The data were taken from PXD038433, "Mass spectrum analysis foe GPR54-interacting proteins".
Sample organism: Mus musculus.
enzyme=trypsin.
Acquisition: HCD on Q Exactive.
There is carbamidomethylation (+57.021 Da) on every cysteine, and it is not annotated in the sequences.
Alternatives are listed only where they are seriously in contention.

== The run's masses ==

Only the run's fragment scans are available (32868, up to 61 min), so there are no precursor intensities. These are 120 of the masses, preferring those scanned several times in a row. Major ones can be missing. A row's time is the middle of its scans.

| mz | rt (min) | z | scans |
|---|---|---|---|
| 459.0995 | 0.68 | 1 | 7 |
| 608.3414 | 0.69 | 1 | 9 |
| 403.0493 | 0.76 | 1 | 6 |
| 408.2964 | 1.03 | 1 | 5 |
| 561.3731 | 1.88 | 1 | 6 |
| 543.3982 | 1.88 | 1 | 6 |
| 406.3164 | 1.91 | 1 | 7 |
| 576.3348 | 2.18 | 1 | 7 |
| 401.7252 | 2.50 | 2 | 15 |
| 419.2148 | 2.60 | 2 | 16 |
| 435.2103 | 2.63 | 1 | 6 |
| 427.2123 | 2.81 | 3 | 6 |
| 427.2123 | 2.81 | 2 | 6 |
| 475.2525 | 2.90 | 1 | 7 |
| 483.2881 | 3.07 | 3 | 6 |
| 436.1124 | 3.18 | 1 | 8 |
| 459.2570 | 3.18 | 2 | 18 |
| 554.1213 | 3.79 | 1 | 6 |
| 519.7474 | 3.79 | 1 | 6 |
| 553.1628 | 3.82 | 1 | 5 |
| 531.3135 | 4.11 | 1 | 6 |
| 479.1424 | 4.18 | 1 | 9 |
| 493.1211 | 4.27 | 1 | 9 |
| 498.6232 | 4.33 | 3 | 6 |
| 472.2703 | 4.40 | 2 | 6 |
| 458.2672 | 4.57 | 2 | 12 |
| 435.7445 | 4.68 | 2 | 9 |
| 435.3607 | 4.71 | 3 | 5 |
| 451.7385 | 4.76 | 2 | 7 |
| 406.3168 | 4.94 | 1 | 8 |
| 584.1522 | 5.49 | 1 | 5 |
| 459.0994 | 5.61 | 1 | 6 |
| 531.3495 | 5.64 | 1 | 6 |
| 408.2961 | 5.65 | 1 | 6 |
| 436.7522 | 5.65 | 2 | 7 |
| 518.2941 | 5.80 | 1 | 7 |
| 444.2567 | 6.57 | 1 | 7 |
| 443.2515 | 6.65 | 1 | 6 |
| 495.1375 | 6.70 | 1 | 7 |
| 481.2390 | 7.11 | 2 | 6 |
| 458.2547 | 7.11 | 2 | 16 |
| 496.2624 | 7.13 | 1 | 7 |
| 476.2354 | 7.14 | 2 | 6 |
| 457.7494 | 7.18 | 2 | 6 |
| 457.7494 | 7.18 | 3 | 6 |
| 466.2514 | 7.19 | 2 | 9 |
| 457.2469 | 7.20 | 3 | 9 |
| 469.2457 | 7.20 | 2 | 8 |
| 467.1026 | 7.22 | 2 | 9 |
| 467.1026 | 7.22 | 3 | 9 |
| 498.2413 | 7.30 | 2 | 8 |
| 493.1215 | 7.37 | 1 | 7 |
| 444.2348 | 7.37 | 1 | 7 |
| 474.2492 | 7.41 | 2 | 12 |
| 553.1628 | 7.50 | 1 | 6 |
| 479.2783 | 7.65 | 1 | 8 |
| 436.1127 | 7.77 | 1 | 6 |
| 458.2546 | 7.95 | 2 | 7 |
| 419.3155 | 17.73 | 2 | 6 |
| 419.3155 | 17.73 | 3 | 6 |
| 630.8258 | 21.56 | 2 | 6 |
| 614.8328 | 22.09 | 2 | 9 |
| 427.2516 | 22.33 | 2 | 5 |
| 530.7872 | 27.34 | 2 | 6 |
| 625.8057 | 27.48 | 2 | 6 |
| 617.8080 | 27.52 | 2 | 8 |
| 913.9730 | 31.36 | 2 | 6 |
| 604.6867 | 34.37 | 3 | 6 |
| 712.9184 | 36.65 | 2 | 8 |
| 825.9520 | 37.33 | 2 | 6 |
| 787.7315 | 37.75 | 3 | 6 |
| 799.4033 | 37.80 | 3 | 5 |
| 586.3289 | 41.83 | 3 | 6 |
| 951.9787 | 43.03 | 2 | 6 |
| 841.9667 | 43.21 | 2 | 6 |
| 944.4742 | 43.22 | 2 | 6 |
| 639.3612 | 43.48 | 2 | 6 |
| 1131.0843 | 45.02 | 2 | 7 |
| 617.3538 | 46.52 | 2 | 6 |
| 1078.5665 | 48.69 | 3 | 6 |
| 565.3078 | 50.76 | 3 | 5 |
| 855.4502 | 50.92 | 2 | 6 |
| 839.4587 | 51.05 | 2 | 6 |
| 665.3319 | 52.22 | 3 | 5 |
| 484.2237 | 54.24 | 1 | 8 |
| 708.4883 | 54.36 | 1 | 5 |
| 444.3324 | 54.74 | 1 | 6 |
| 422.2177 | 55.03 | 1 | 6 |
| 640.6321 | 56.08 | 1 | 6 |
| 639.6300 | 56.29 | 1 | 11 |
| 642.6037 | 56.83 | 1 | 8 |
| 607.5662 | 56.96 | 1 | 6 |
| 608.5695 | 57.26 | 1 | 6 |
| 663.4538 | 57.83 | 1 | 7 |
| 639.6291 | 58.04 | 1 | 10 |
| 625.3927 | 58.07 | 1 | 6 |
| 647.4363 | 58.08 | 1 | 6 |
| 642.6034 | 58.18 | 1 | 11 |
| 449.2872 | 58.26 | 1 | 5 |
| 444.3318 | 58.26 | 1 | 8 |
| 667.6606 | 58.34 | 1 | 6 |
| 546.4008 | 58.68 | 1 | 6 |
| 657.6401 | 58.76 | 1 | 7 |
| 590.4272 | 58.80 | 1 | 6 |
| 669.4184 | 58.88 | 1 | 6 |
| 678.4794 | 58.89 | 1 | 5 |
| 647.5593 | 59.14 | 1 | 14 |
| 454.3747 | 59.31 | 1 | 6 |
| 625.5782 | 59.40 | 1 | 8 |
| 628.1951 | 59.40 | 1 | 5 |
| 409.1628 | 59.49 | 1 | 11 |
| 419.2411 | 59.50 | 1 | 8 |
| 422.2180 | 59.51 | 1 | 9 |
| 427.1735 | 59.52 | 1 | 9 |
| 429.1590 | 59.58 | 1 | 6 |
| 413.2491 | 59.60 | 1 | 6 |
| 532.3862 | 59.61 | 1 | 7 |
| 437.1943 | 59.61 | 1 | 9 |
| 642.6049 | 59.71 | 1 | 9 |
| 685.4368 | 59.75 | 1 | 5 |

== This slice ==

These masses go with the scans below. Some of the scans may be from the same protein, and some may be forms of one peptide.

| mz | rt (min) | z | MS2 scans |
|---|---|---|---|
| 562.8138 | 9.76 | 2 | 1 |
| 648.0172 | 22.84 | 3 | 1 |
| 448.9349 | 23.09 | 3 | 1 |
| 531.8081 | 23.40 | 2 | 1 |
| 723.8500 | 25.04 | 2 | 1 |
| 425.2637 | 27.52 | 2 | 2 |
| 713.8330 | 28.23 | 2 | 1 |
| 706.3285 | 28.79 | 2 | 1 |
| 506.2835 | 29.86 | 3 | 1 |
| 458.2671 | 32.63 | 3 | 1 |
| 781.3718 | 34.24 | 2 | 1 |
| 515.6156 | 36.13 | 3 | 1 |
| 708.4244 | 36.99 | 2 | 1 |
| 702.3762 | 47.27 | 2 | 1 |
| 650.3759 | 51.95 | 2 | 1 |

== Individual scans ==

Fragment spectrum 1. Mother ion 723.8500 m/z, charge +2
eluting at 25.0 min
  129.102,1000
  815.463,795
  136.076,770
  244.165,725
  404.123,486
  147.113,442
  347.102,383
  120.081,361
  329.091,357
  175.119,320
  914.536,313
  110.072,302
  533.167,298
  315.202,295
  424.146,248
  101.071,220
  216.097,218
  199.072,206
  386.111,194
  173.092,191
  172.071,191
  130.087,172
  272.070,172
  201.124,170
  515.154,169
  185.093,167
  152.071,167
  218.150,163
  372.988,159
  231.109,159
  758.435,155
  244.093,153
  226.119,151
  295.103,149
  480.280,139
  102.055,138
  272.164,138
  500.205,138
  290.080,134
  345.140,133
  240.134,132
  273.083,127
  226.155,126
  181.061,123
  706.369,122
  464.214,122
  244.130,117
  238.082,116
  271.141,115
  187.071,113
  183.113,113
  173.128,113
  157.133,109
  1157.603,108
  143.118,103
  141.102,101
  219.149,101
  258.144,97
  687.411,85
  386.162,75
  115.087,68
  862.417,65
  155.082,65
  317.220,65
Interpreted peaks: 147.113 y1 +K | 244.165 y2 +P | 315.202 y3 +A | 687.411 y7 | 758.435 y8 +A | 815.463 y9 +G | 914.536 y10 +V | 1157.603 y13 +GGE | 290.080 b2 +[Formyl]-CT | 347.102 b3 +G | 404.123 b4 +G | 533.167 b5 +E | 129.102 y1-H2O | 130.087 y1-NH3 | 226.155 y2-H2O | 272.070 b2-H2O | 329.091 b3-H2O | 386.111 b4-H2O | 515.154 b5-H2O | 216.097 internal TGG | 244.093 internal GGE | 345.140 internal TGGE | 102.055 E immonium
Sequence: [Formyl]-CTGGEVGATSALAPK (highly likely)
From: Large ribosomal subunit protein uL11 (Rpl12, P35979)

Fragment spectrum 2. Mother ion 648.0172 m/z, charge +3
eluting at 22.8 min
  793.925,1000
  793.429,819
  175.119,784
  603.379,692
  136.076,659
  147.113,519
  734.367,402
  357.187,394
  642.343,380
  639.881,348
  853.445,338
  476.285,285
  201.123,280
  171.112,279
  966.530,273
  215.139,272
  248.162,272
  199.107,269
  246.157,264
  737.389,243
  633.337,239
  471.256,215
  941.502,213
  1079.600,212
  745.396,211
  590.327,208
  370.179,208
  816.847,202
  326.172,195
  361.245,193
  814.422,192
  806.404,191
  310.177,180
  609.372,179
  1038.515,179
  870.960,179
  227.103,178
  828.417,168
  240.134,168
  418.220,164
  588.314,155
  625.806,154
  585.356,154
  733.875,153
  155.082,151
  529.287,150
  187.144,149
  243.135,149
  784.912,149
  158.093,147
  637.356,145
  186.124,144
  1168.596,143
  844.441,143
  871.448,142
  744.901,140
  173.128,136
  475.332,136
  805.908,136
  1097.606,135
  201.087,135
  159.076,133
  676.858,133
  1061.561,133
Interpreted peaks: 175.119 y1 +R | 476.285 y4 +STI | 590.327 y5 +N | 737.389 y6 +F | 744.901 y12^2+ | 793.429 y13^2+ +P | 529.287 y13^3+ | 201.087 b2 +[Formyl]-TA | 357.187 b3 +R | 676.858 b11^2+ | 733.875 b12^2+ +N | 158.093 y1-NH3 | 186.124 y3-H2O^2+ | 784.912 y13-NH3^2+ | 642.343 parent-NH3^3+ | 745.396 y12^2+ M+1 | 793.925 y13^2+ M+1
Sequence: [Formyl]-TARPPLREQQFNSTIR (less likely)

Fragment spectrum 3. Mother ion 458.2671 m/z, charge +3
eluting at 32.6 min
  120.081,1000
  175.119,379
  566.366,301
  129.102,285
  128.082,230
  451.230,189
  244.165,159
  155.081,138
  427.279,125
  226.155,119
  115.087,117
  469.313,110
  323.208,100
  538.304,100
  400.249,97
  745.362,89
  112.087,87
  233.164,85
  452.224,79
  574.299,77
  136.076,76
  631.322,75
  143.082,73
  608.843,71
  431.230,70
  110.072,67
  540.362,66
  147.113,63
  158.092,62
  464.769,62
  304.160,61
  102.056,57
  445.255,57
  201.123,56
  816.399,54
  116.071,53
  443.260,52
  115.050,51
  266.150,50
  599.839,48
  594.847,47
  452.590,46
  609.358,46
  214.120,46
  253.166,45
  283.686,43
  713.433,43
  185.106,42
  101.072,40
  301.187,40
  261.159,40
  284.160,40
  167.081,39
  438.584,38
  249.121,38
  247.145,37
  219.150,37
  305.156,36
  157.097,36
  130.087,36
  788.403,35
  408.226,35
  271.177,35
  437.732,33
Interpreted peaks: 175.119 y1 +R | 400.249 y7^2+ | 464.769 y8^2+ +E | 538.304 y9^2+ +F | 594.847 y10^2+ +L | 185.106 b1 +[Formyl]-R | 445.255 b3 +LF | 574.299 b4 +E | 631.322 b5 +G | 745.362 b6 +N | 816.399 b7 +A | 599.839 b10^2+ +LLR | 158.092 y1-NH3 | 427.279 y3-NH3 | 540.362 y4-NH3 | 788.403 a7 | 452.590 parent-NH3^3+ | 233.164 internal LF-CO | 261.159 internal LF | 102.056 E immonium | 112.087 R-NH3 immonium | 120.081 F immonium
Sequence: [Formyl]-RLFEGNALLRR (highly likely)
From: Small ribosomal subunit protein uS4 (Rps9, Q6ZWN5)

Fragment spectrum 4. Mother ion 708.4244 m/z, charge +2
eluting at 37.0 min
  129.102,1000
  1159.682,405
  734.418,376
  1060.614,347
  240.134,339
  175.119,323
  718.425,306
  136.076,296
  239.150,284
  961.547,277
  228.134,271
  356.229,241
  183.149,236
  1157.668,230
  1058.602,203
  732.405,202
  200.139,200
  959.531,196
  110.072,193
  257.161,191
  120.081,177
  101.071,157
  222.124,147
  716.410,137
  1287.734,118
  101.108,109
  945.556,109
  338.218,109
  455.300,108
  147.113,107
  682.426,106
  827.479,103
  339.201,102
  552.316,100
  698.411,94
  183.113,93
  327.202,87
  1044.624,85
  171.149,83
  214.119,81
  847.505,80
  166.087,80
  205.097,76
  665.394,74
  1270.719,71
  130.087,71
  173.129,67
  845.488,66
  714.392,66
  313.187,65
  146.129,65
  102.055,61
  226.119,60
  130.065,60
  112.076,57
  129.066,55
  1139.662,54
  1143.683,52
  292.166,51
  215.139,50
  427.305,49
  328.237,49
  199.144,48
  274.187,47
Interpreted peaks: 175.119 y1 +R | 274.187 y2 +V | 734.418 y6 | 847.505 y7 +I | 961.547 y8 +N | 1060.614 y9 +V | 1159.682 y10 +V | 1287.734 y11 +Q | 257.161 b2 +KQ | 356.229 b3 +V | 455.300 b4 +V | 682.426 b6 +NI | 716.410 y6-H2O | 1270.719 y11-NH3 | 239.150 b2-H2O | 240.134 b2-NH3 | 338.218 b3-H2O | 339.201 b3-NH3 | 552.316 b5-NH3 | 665.394 b6-NH3 | 101.108 a1 | 328.237 a3 | 427.305 a4 | 171.149 internal VV-CO | 199.144 internal VV | 200.139 internal QV-CO | 214.119 internal VN | 228.134 internal QV | 313.187 internal VVN | 327.202 internal QVV | 101.071 Q immonium | 120.081 F immonium
Sequence: KQVVNIP[Oxidation]SFIVR (more likely than not)
From: Small ribosomal subunit protein uS4 (Rps9, Q6ZWN5), if the peptide is right

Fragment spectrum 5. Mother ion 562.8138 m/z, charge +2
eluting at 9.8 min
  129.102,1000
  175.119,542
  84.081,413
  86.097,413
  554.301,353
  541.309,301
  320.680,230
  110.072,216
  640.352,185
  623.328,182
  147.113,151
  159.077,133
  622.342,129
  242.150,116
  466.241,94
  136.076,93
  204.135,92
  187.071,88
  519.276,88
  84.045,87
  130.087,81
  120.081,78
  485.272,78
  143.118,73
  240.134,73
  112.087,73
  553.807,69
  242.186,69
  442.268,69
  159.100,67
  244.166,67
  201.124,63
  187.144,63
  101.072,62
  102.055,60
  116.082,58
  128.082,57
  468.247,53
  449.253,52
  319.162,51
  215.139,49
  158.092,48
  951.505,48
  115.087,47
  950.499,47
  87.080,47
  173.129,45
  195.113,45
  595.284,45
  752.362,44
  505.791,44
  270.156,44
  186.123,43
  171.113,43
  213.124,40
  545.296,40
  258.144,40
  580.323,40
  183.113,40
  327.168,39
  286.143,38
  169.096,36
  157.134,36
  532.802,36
Interpreted peaks: 175.119 y1 +R | 640.352 y5 | 320.680 y5^2+ | 449.253 y7^2+ +KE | 505.791 y8^2+ +L | 485.272 b4 | 950.499 b8 | 158.092 y1-NH3 | 622.342 y5-H2O | 623.328 y5-NH3 | 752.362 y6-NH3 | 468.247 b4-NH3 | 553.807 parent-H2O^2+ | 554.301 parent-NH3^2+ | 466.241 internal PPRD | 84.045 E-H2O immonium | 84.081 K-NH3 immonium | 86.097 L/I immonium | 102.055 E immonium | 112.087 R-NH3 immonium | 951.505 b8 M+1
Sequence: [Carbamyl]-ALKEPPRDR (highly likely)
From: Large ribosomal subunit protein uL11 (Rpl12, P35979)

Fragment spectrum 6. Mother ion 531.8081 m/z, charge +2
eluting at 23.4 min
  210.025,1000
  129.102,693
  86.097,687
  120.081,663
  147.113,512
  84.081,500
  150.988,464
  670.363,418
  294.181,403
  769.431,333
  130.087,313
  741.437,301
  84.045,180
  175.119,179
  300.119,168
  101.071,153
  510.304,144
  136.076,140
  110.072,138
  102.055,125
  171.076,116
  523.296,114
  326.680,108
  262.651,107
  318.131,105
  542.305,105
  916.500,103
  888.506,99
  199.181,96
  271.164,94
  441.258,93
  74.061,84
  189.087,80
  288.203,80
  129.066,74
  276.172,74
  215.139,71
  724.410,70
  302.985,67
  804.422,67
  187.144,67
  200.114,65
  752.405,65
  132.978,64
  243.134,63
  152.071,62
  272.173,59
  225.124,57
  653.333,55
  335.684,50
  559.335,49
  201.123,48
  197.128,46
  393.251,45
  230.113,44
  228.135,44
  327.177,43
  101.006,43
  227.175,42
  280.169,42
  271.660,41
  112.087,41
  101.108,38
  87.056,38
Interpreted peaks: 147.113 y1 +K | 294.181 y2 +F | 393.251 y3 +V | 200.114 b1 +[Carbamyl]-R | 441.258 b3 +LQ | 542.305 b4 +T | 670.363 b5 +Q | 335.684 b5^2+ | 769.431 b6 +V | 916.500 b7 +F | 129.102 y1-H2O | 130.087 y1-NH3 | 276.172 y2-H2O | 262.651 b4-H2O^2+ | 653.333 b5-NH3 | 326.680 b5-H2O^2+ | 752.405 b6-NH3 | 741.437 a6 | 888.506 a7 | 523.296 parent-NH3^2+ | 228.135 internal QV | 230.113 internal QT | 74.061 T immonium | 84.045 Q-NH3 immonium | 84.081 K-NH3 immonium | 86.097 L/I immonium | 101.071 Q immonium | 101.108 K immonium | 112.087 R-NH3 immonium | 120.081 F immonium
Sequence: [Carbamyl]-RLQTQVFK (more likely than not)
From: Small ribosomal subunit protein uS4 (Rps9, Q6ZWN5), if the peptide is right

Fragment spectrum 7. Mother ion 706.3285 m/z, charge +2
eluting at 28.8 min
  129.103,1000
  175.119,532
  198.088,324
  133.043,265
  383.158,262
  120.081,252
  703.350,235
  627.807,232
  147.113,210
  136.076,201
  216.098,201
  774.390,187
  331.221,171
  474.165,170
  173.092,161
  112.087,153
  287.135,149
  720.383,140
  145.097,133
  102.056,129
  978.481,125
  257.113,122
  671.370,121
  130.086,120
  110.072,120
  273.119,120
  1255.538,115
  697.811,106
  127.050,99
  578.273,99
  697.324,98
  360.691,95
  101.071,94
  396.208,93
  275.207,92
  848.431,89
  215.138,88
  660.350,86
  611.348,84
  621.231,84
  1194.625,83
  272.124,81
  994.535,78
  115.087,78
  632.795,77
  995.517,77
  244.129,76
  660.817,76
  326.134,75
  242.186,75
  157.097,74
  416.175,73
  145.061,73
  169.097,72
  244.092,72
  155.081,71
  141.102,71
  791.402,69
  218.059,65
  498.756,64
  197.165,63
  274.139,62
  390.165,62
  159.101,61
Interpreted peaks: 175.119 y1 +R | 331.221 y2 +R | 720.383 y5 +PYE | 360.691 y5^2+ | 791.402 y6 +A | 396.208 y6^2+ | 995.517 y8 +GF | 578.273 y9^2+ +C | 627.807 y10^2+ +V | 257.113 b2 +[Formyl]-EV | 474.165 b4 +CG | 621.231 b5 +F | 703.350 y5-NH3 | 774.390 y6-NH3 | 978.481 y8-NH3 | 697.324 parent-H2O^2+ | 697.811 parent-NH3^2+ | 390.165 internal PYE | 102.056 E immonium | 112.087 R-NH3 immonium | 120.081 F immonium | 133.043 C(cam) immonium | 136.076 Y immonium
Sequence: [Formyl]-EVCGFAPYERR (highly likely)
From: Large ribosomal subunit protein eL36 (Rpl36, P47964)

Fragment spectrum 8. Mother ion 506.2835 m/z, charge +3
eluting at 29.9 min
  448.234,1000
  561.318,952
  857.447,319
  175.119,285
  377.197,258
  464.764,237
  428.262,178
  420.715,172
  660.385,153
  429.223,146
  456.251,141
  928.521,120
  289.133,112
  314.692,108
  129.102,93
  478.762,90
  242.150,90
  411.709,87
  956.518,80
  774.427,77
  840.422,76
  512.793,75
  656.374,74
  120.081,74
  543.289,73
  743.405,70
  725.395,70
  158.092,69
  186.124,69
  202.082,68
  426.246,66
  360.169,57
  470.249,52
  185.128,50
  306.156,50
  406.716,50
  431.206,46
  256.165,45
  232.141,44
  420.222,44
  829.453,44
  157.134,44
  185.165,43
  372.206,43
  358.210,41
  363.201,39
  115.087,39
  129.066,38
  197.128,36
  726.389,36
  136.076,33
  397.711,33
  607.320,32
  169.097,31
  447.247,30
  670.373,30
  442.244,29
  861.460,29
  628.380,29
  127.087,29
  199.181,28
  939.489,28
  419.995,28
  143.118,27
Interpreted peaks: 175.119 y1 +R | 306.156 y2 +M | 377.197 y3 +A | 448.234 y4 +A | 561.318 y5 +L | 660.385 y6 +V | 774.427 y7 +N | 861.460 y8 +S | 543.289 b4 | 656.374 b5 +L | 743.405 b6 +S | 372.206 b6^2+ | 857.447 b7 +N | 429.223 b7^2+ | 956.518 b8 +V | 478.762 b8^2+ | 158.092 y1-NH3 | 289.133 y2-NH3 | 360.169 y3-NH3 | 431.206 y4-NH3 | 725.395 b6-H2O | 363.201 b6-H2O^2+ | 840.422 b7-NH3 | 420.222 b7-H2O^2+ | 420.715 b7-NH3^2+ | 939.489 b8-NH3 | 470.249 b8-NH3^2+ | 628.380 a5 | 829.453 a7 | 928.521 a8 | 157.134 internal LA-CO | 185.128 internal LA | 202.082 internal SN | 256.165 internal LAA
Sequence: KREELSNVLAAMR (almost certain)
From: Large ribosomal subunit protein eL36 (Rpl36, P47964)

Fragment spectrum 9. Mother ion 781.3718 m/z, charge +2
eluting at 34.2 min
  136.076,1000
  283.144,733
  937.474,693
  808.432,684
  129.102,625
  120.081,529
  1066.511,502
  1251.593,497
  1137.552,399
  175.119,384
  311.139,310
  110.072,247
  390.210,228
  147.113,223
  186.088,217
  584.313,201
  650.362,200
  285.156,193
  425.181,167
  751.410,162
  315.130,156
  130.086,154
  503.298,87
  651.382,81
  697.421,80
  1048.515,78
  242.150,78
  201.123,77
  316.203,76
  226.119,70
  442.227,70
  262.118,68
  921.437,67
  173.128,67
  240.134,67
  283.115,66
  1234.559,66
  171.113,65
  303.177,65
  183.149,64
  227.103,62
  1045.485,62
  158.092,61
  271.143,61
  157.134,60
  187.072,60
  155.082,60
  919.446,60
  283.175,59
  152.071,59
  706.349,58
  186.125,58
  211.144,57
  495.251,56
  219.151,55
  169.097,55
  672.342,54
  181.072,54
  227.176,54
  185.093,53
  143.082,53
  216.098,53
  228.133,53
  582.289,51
Interpreted peaks: 175.119 y1 +R | 303.177 y2 +Q | 390.210 y3 +S | 503.298 y4 +L | 650.362 y5 +F | 751.410 y6 +T | 808.432 y7 +G | 937.474 y8 +E | 1066.511 y9 +E | 1137.552 y10 +A | 1251.593 y11 +N | 311.139 b2 +YF | 425.181 b3 +N | 158.092 y1-NH3 | 1048.515 y9-H2O | 1234.559 y11-NH3 | 283.144 a2 | 173.128 internal LS-CO | 186.088 internal NA | 187.072 internal EG | 201.123 internal LS | 216.098 internal SQ | 262.118 internal FN | 315.130 internal NAE | 120.081 F immonium | 136.076 Y immonium
Sequence: YFNAEEGTFLSQR (almost certain)
From: WD repeat-containing protein 74 (Wdr74, Q8VCG3)

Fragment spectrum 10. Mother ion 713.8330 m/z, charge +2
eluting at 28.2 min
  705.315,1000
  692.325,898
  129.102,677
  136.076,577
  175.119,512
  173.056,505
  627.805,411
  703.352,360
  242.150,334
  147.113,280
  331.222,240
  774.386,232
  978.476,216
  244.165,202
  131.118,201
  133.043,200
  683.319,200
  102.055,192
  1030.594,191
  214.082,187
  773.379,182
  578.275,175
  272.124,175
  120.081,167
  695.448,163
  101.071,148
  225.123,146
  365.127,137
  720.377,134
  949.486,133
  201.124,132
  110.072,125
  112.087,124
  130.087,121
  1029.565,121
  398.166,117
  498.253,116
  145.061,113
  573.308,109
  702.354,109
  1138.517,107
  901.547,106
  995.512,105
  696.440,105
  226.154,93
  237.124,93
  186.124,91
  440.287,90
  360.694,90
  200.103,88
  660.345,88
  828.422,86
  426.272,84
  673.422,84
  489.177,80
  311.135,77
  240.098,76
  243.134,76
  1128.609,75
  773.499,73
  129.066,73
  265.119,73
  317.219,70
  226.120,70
Relative to scan 7, the neutral mass is about 15.01 Da heavier. The peaks in common include scan 7's y1, y2, y5, y5^2+, y8, y9^2+ and y10^2+. Moved by the same mass: that scan's b2 to 272.124, b4 to 489.177.
Interpreted peaks: 175.119 y1 +R | 331.222 y2 +R | 720.377 y5 +PYE | 360.694 y5^2+ | 995.512 y8 +GFA | 498.253 y8^2+ | 578.275 y9^2+ +C | 627.805 y10^2+ +V | 173.056 b1 +[Carbamyl]-E | 272.124 b2 +V | 489.177 b4 +CG | 703.352 y5-NH3 | 774.386 y6-NH3 | 978.476 y8-NH3 | 1138.517 y9-NH3 | 145.061 a1 | 705.315 parent-NH3^2+ | 365.127 internal CGF | 102.055 E immonium | 112.087 R-NH3 immonium | 120.081 F immonium | 133.043 C(cam) immonium | 136.076 Y immonium
Sequence: [Carbamyl]-EVCGFAPYERR (highly likely)
From: Large ribosomal subunit protein eL36 (Rpl36, P47964)

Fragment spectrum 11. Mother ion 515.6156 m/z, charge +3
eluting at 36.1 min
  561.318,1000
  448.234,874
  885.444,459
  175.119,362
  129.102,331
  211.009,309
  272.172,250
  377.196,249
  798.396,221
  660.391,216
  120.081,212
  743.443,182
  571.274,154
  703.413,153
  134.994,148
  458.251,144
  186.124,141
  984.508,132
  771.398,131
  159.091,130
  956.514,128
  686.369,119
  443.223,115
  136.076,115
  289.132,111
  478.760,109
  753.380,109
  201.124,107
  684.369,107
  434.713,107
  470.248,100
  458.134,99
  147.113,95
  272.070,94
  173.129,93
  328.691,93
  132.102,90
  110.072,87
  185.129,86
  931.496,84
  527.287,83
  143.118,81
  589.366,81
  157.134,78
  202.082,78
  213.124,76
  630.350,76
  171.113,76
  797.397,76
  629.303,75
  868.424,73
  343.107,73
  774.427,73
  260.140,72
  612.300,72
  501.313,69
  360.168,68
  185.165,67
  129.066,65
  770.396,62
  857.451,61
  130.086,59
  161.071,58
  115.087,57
Compared with scan 8, the neutral mass is about 28.00 Da heavier. The peaks in common include scan 8's y1, y3, y4, y5, y6 and y7. Shifted by that mass, divided by the ion's charge: scan 8's b5 to 684.369, b6 to 771.398, b7 to 885.444, b7^2+ to 443.223, b8 to 984.508.
Interpreted peaks: 175.119 y1 +R | 377.196 y3 +AM | 448.234 y4 +A | 561.318 y5 +L | 660.391 y6 +V | 774.427 y7 +N | 684.369 b5 | 771.398 b6 +S | 885.444 b7 +N | 443.223 b7^2+ | 984.508 b8 +V | 289.132 y2-NH3 | 360.168 y3-NH3 | 753.380 b6-H2O | 868.424 b7-NH3 | 434.713 b7-NH3^2+ | 129.102 a1 | 857.451 a7 | 956.514 a8 | 157.134 internal LA-CO | 173.129 internal LS-CO | 185.129 internal LA | 201.124 internal LS | 202.082 internal SN
Sequence: K[Formyl]REELSNVLAAMR (more likely than not); else [Formyl]-KREELSNVLAAMR (less likely)
Positional isomers that this scan does not fully resolve.
From: Large ribosomal subunit protein eL36 (Rpl36, P47964), if the peptide is right

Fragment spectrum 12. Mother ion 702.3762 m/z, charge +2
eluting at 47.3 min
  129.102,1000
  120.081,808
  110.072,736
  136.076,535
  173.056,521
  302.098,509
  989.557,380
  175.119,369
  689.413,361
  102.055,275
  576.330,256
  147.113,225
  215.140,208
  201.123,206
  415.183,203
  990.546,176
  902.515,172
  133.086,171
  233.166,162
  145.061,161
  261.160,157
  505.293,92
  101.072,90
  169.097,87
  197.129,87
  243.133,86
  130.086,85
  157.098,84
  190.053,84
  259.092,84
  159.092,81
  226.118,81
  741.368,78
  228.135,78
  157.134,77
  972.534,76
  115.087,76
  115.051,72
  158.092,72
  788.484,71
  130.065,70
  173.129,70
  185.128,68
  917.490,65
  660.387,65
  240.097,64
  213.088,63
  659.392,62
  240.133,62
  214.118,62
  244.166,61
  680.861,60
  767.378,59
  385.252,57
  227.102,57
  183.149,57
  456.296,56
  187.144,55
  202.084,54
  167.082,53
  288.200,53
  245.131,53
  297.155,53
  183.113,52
Interpreted peaks: 147.113 y1 +K | 505.293 y4 +AMR | 576.330 y5 +A | 689.413 y6 +L | 788.484 y7 +V | 989.557 y9 +SN | 173.056 b1 +[Carbamyl]-E | 302.098 b2 +E | 415.183 b3 +L | 129.102 y1-H2O | 130.086 y1-NH3 | 972.534 y9-NH3 | 145.061 a1 | 102.055 E immonium
Sequence: [Carbamyl]-EELSNVLAAMRK (highly likely)
From: Large ribosomal subunit protein eL36 (Rpl36, P47964)

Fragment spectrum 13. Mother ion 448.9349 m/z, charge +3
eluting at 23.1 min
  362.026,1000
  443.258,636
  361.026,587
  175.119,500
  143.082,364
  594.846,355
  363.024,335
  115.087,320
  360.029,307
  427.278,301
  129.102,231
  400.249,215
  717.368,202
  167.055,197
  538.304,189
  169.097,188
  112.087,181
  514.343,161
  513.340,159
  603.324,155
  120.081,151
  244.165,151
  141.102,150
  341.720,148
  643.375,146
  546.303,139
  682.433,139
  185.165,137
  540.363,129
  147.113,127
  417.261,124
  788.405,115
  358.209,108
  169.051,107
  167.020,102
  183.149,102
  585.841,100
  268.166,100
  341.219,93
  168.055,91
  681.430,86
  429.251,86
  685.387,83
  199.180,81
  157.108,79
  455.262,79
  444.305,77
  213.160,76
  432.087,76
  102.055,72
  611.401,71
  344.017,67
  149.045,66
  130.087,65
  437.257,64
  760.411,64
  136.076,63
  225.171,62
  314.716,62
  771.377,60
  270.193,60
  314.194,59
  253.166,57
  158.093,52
Compared with scan 3, this peptide measures about 28.00 Da lighter. Shared peaks include that scan's y1, y7^2+, y9^2+ and y10^2+. Shifted by that mass: scan 3's b3 to 417.261, b4 to 546.303, b5 to 603.324, b6 to 717.368, b7 to 788.405.
Interpreted peaks: 175.119 y1 +R | 444.305 y3 +LR | 314.716 y5^2+ +AL | 400.249 y7^2+ +GN | 538.304 y9^2+ +FE | 594.846 y10^2+ +L | 270.193 b2 +RL | 417.261 b3 +F | 546.303 b4 +E | 603.324 b5 +G | 717.368 b6 +N | 788.405 b7 +A | 585.841 b10^2+ +LLR | 157.108 y1-H2O | 158.093 y1-NH3 | 314.194 y2-NH3 | 427.278 y3-NH3 | 540.363 y4-NH3 | 611.401 y5-NH3 | 253.166 b2-NH3 | 771.377 b7-NH3 | 760.411 a7 | 443.258 parent-NH3^3+ | 102.055 E immonium | 112.087 R-NH3 immonium | 120.081 F immonium
Sequence: RLFEGNALLRR (almost certain)
From: Small ribosomal subunit protein uS4 (Rps9, Q6ZWN5)

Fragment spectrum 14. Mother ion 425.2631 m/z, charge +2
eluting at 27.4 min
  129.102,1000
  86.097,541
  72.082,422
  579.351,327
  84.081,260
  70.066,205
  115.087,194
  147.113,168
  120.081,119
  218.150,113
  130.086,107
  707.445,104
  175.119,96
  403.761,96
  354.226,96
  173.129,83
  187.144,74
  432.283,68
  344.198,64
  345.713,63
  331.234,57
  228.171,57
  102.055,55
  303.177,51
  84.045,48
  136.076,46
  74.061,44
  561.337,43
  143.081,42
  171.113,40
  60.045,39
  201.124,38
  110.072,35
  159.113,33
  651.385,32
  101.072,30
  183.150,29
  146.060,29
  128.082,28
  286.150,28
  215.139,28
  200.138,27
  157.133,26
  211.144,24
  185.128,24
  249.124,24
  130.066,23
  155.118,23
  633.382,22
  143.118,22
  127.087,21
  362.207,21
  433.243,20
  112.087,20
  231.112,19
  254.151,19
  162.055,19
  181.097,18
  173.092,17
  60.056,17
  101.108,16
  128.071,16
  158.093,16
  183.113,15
Interpreted peaks: 147.113 y1 +K | 218.150 y2 +A | 331.234 y3 +L | 432.283 y4 +T | 579.351 y5 +F | 707.445 y6 +K | 354.226 y6^2+ | 143.081 b1 +[Carbamyl]-V | 129.102 y1-H2O | 130.086 y1-NH3 | 200.138 y2-H2O | 201.124 y2-NH3 | 561.337 y5-H2O | 345.713 y6-NH3^2+ | 254.151 b2-NH3 | 115.087 a1 | 157.133 internal LA-CO | 185.128 internal LA | 187.144 internal TL-CO | 215.139 internal TL | 231.112 internal FT-H2O | 249.124 internal FT | 344.198 internal FTL-H2O | 362.207 internal FTL | 433.243 internal FTLA | 72.082 V immonium | 74.061 T immonium | 84.081 K-NH3 immonium | 86.097 L/I immonium | 101.108 K immonium | 120.081 F immonium
Sequence: [Carbamyl]-VKFTLAK (highly likely)
From: Small ribosomal subunit protein uS4 (Rps9, Q6ZWN5)

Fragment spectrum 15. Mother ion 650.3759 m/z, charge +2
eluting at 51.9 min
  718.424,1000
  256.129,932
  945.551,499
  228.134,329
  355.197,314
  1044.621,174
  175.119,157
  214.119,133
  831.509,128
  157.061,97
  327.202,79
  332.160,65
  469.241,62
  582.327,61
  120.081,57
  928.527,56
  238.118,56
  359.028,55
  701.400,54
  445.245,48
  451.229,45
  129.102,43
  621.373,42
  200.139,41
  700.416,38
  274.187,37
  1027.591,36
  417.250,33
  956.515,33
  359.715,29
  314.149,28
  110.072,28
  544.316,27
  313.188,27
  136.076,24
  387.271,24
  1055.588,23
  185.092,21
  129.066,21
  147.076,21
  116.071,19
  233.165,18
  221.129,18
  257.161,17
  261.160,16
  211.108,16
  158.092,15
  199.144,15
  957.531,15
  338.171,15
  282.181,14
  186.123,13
Interpreted peaks: 175.119 y1 +R | 274.187 y2 +V | 387.271 y3 +I | 621.373 y5 +SF | 718.424 y6 +P | 359.715 y6^2+ | 831.509 y7 +I | 945.551 y8 +N | 1044.621 y9 +V | 157.061 b1 +[Formyl]-Q | 256.129 b2 +V | 355.197 b3 +V | 469.241 b4 +N | 582.327 b5 +I | 158.092 y1-NH3 | 257.161 y2-NH3 | 700.416 y6-H2O | 701.400 y6-NH3 | 928.527 y8-NH3 | 1027.591 y9-NH3 | 238.118 b2-H2O | 338.171 b3-NH3 | 451.229 b4-H2O | 129.066 a1 | 228.134 a2 | 327.202 a3 | 185.092 internal PS | 186.123 internal VN-CO | 199.144 internal VV | 214.119 internal VN | 233.165 internal FI-CO | 261.160 internal FI | 313.188 internal VVN | 314.149 internal PSF-H2O | 332.160 internal PSF | 445.245 internal IPSF | 544.316 internal PSFIV | 120.081 F immonium
Sequence: [Formyl]-QVVNIPSFIVR (highly likely)
From: Small ribosomal subunit protein uS4 (Rps9, Q6ZWN5)

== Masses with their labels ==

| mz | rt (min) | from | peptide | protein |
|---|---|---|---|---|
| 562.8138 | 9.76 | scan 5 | [Carbamyl]-ALKEPPRDR | Rpl12 |
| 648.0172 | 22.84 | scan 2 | [Formyl]-TARPPLREQQFNSTIR (only a guess) | - |
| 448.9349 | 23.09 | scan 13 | RLFEGNALLRR | Rps9 |
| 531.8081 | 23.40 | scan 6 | [Carbamyl]-RLQTQVFK (uncertain) | Rps9, if the peptide is right |
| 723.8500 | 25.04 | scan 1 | [Formyl]-CTGGEVGATSALAPK | Rpl12 |
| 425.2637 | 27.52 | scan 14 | [Carbamyl]-VKFTLAK | Rps9 |
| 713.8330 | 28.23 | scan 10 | [Carbamyl]-EVCGFAPYERR | Rpl36 |
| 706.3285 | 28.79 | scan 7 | [Formyl]-EVCGFAPYERR | Rpl36 |
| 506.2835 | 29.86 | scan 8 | KREELSNVLAAMR | Rpl36 |
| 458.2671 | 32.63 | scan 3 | [Formyl]-RLFEGNALLRR | Rps9 |
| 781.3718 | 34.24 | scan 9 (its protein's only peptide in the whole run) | YFNAEEGTFLSQR | Wdr74 (rests on one peptide) |
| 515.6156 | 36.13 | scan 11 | K[Formyl]REELSNVLAAMR (uncertain) | Rpl36, if the peptide is right |
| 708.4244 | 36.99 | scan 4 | KQVVNIP[Oxidation]SFIVR (uncertain) | Rps9, if the peptide is right |
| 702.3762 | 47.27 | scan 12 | [Carbamyl]-EELSNVLAAMRK | Rpl36 |
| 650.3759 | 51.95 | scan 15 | [Formyl]-QVVNIPSFIVR | Rps9 |

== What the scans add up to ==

- Scans 1 and 5: 2 peptides of Large ribosomal subunit protein uL11 (Rpl12, P35979). These scans cover residues 17-31 and 84-92 of its 165 residues.
- Scans 3, 13, 14 and 15: 3 peptides of Small ribosomal subunit protein uS4 (Rps9, Q6ZWN5). These scans cover residues 46-52, 70-80 and 140-150 of its 194 residues. Scans 4 and 6 may belong here too.
- Scans 7, 8, 10 and 12: 3 peptides of Large ribosomal subunit protein eL36 (Rpl36, P47964). These scans cover residues 46-56 and 86-99 of its 105 residues. Scan 11 may belong here too.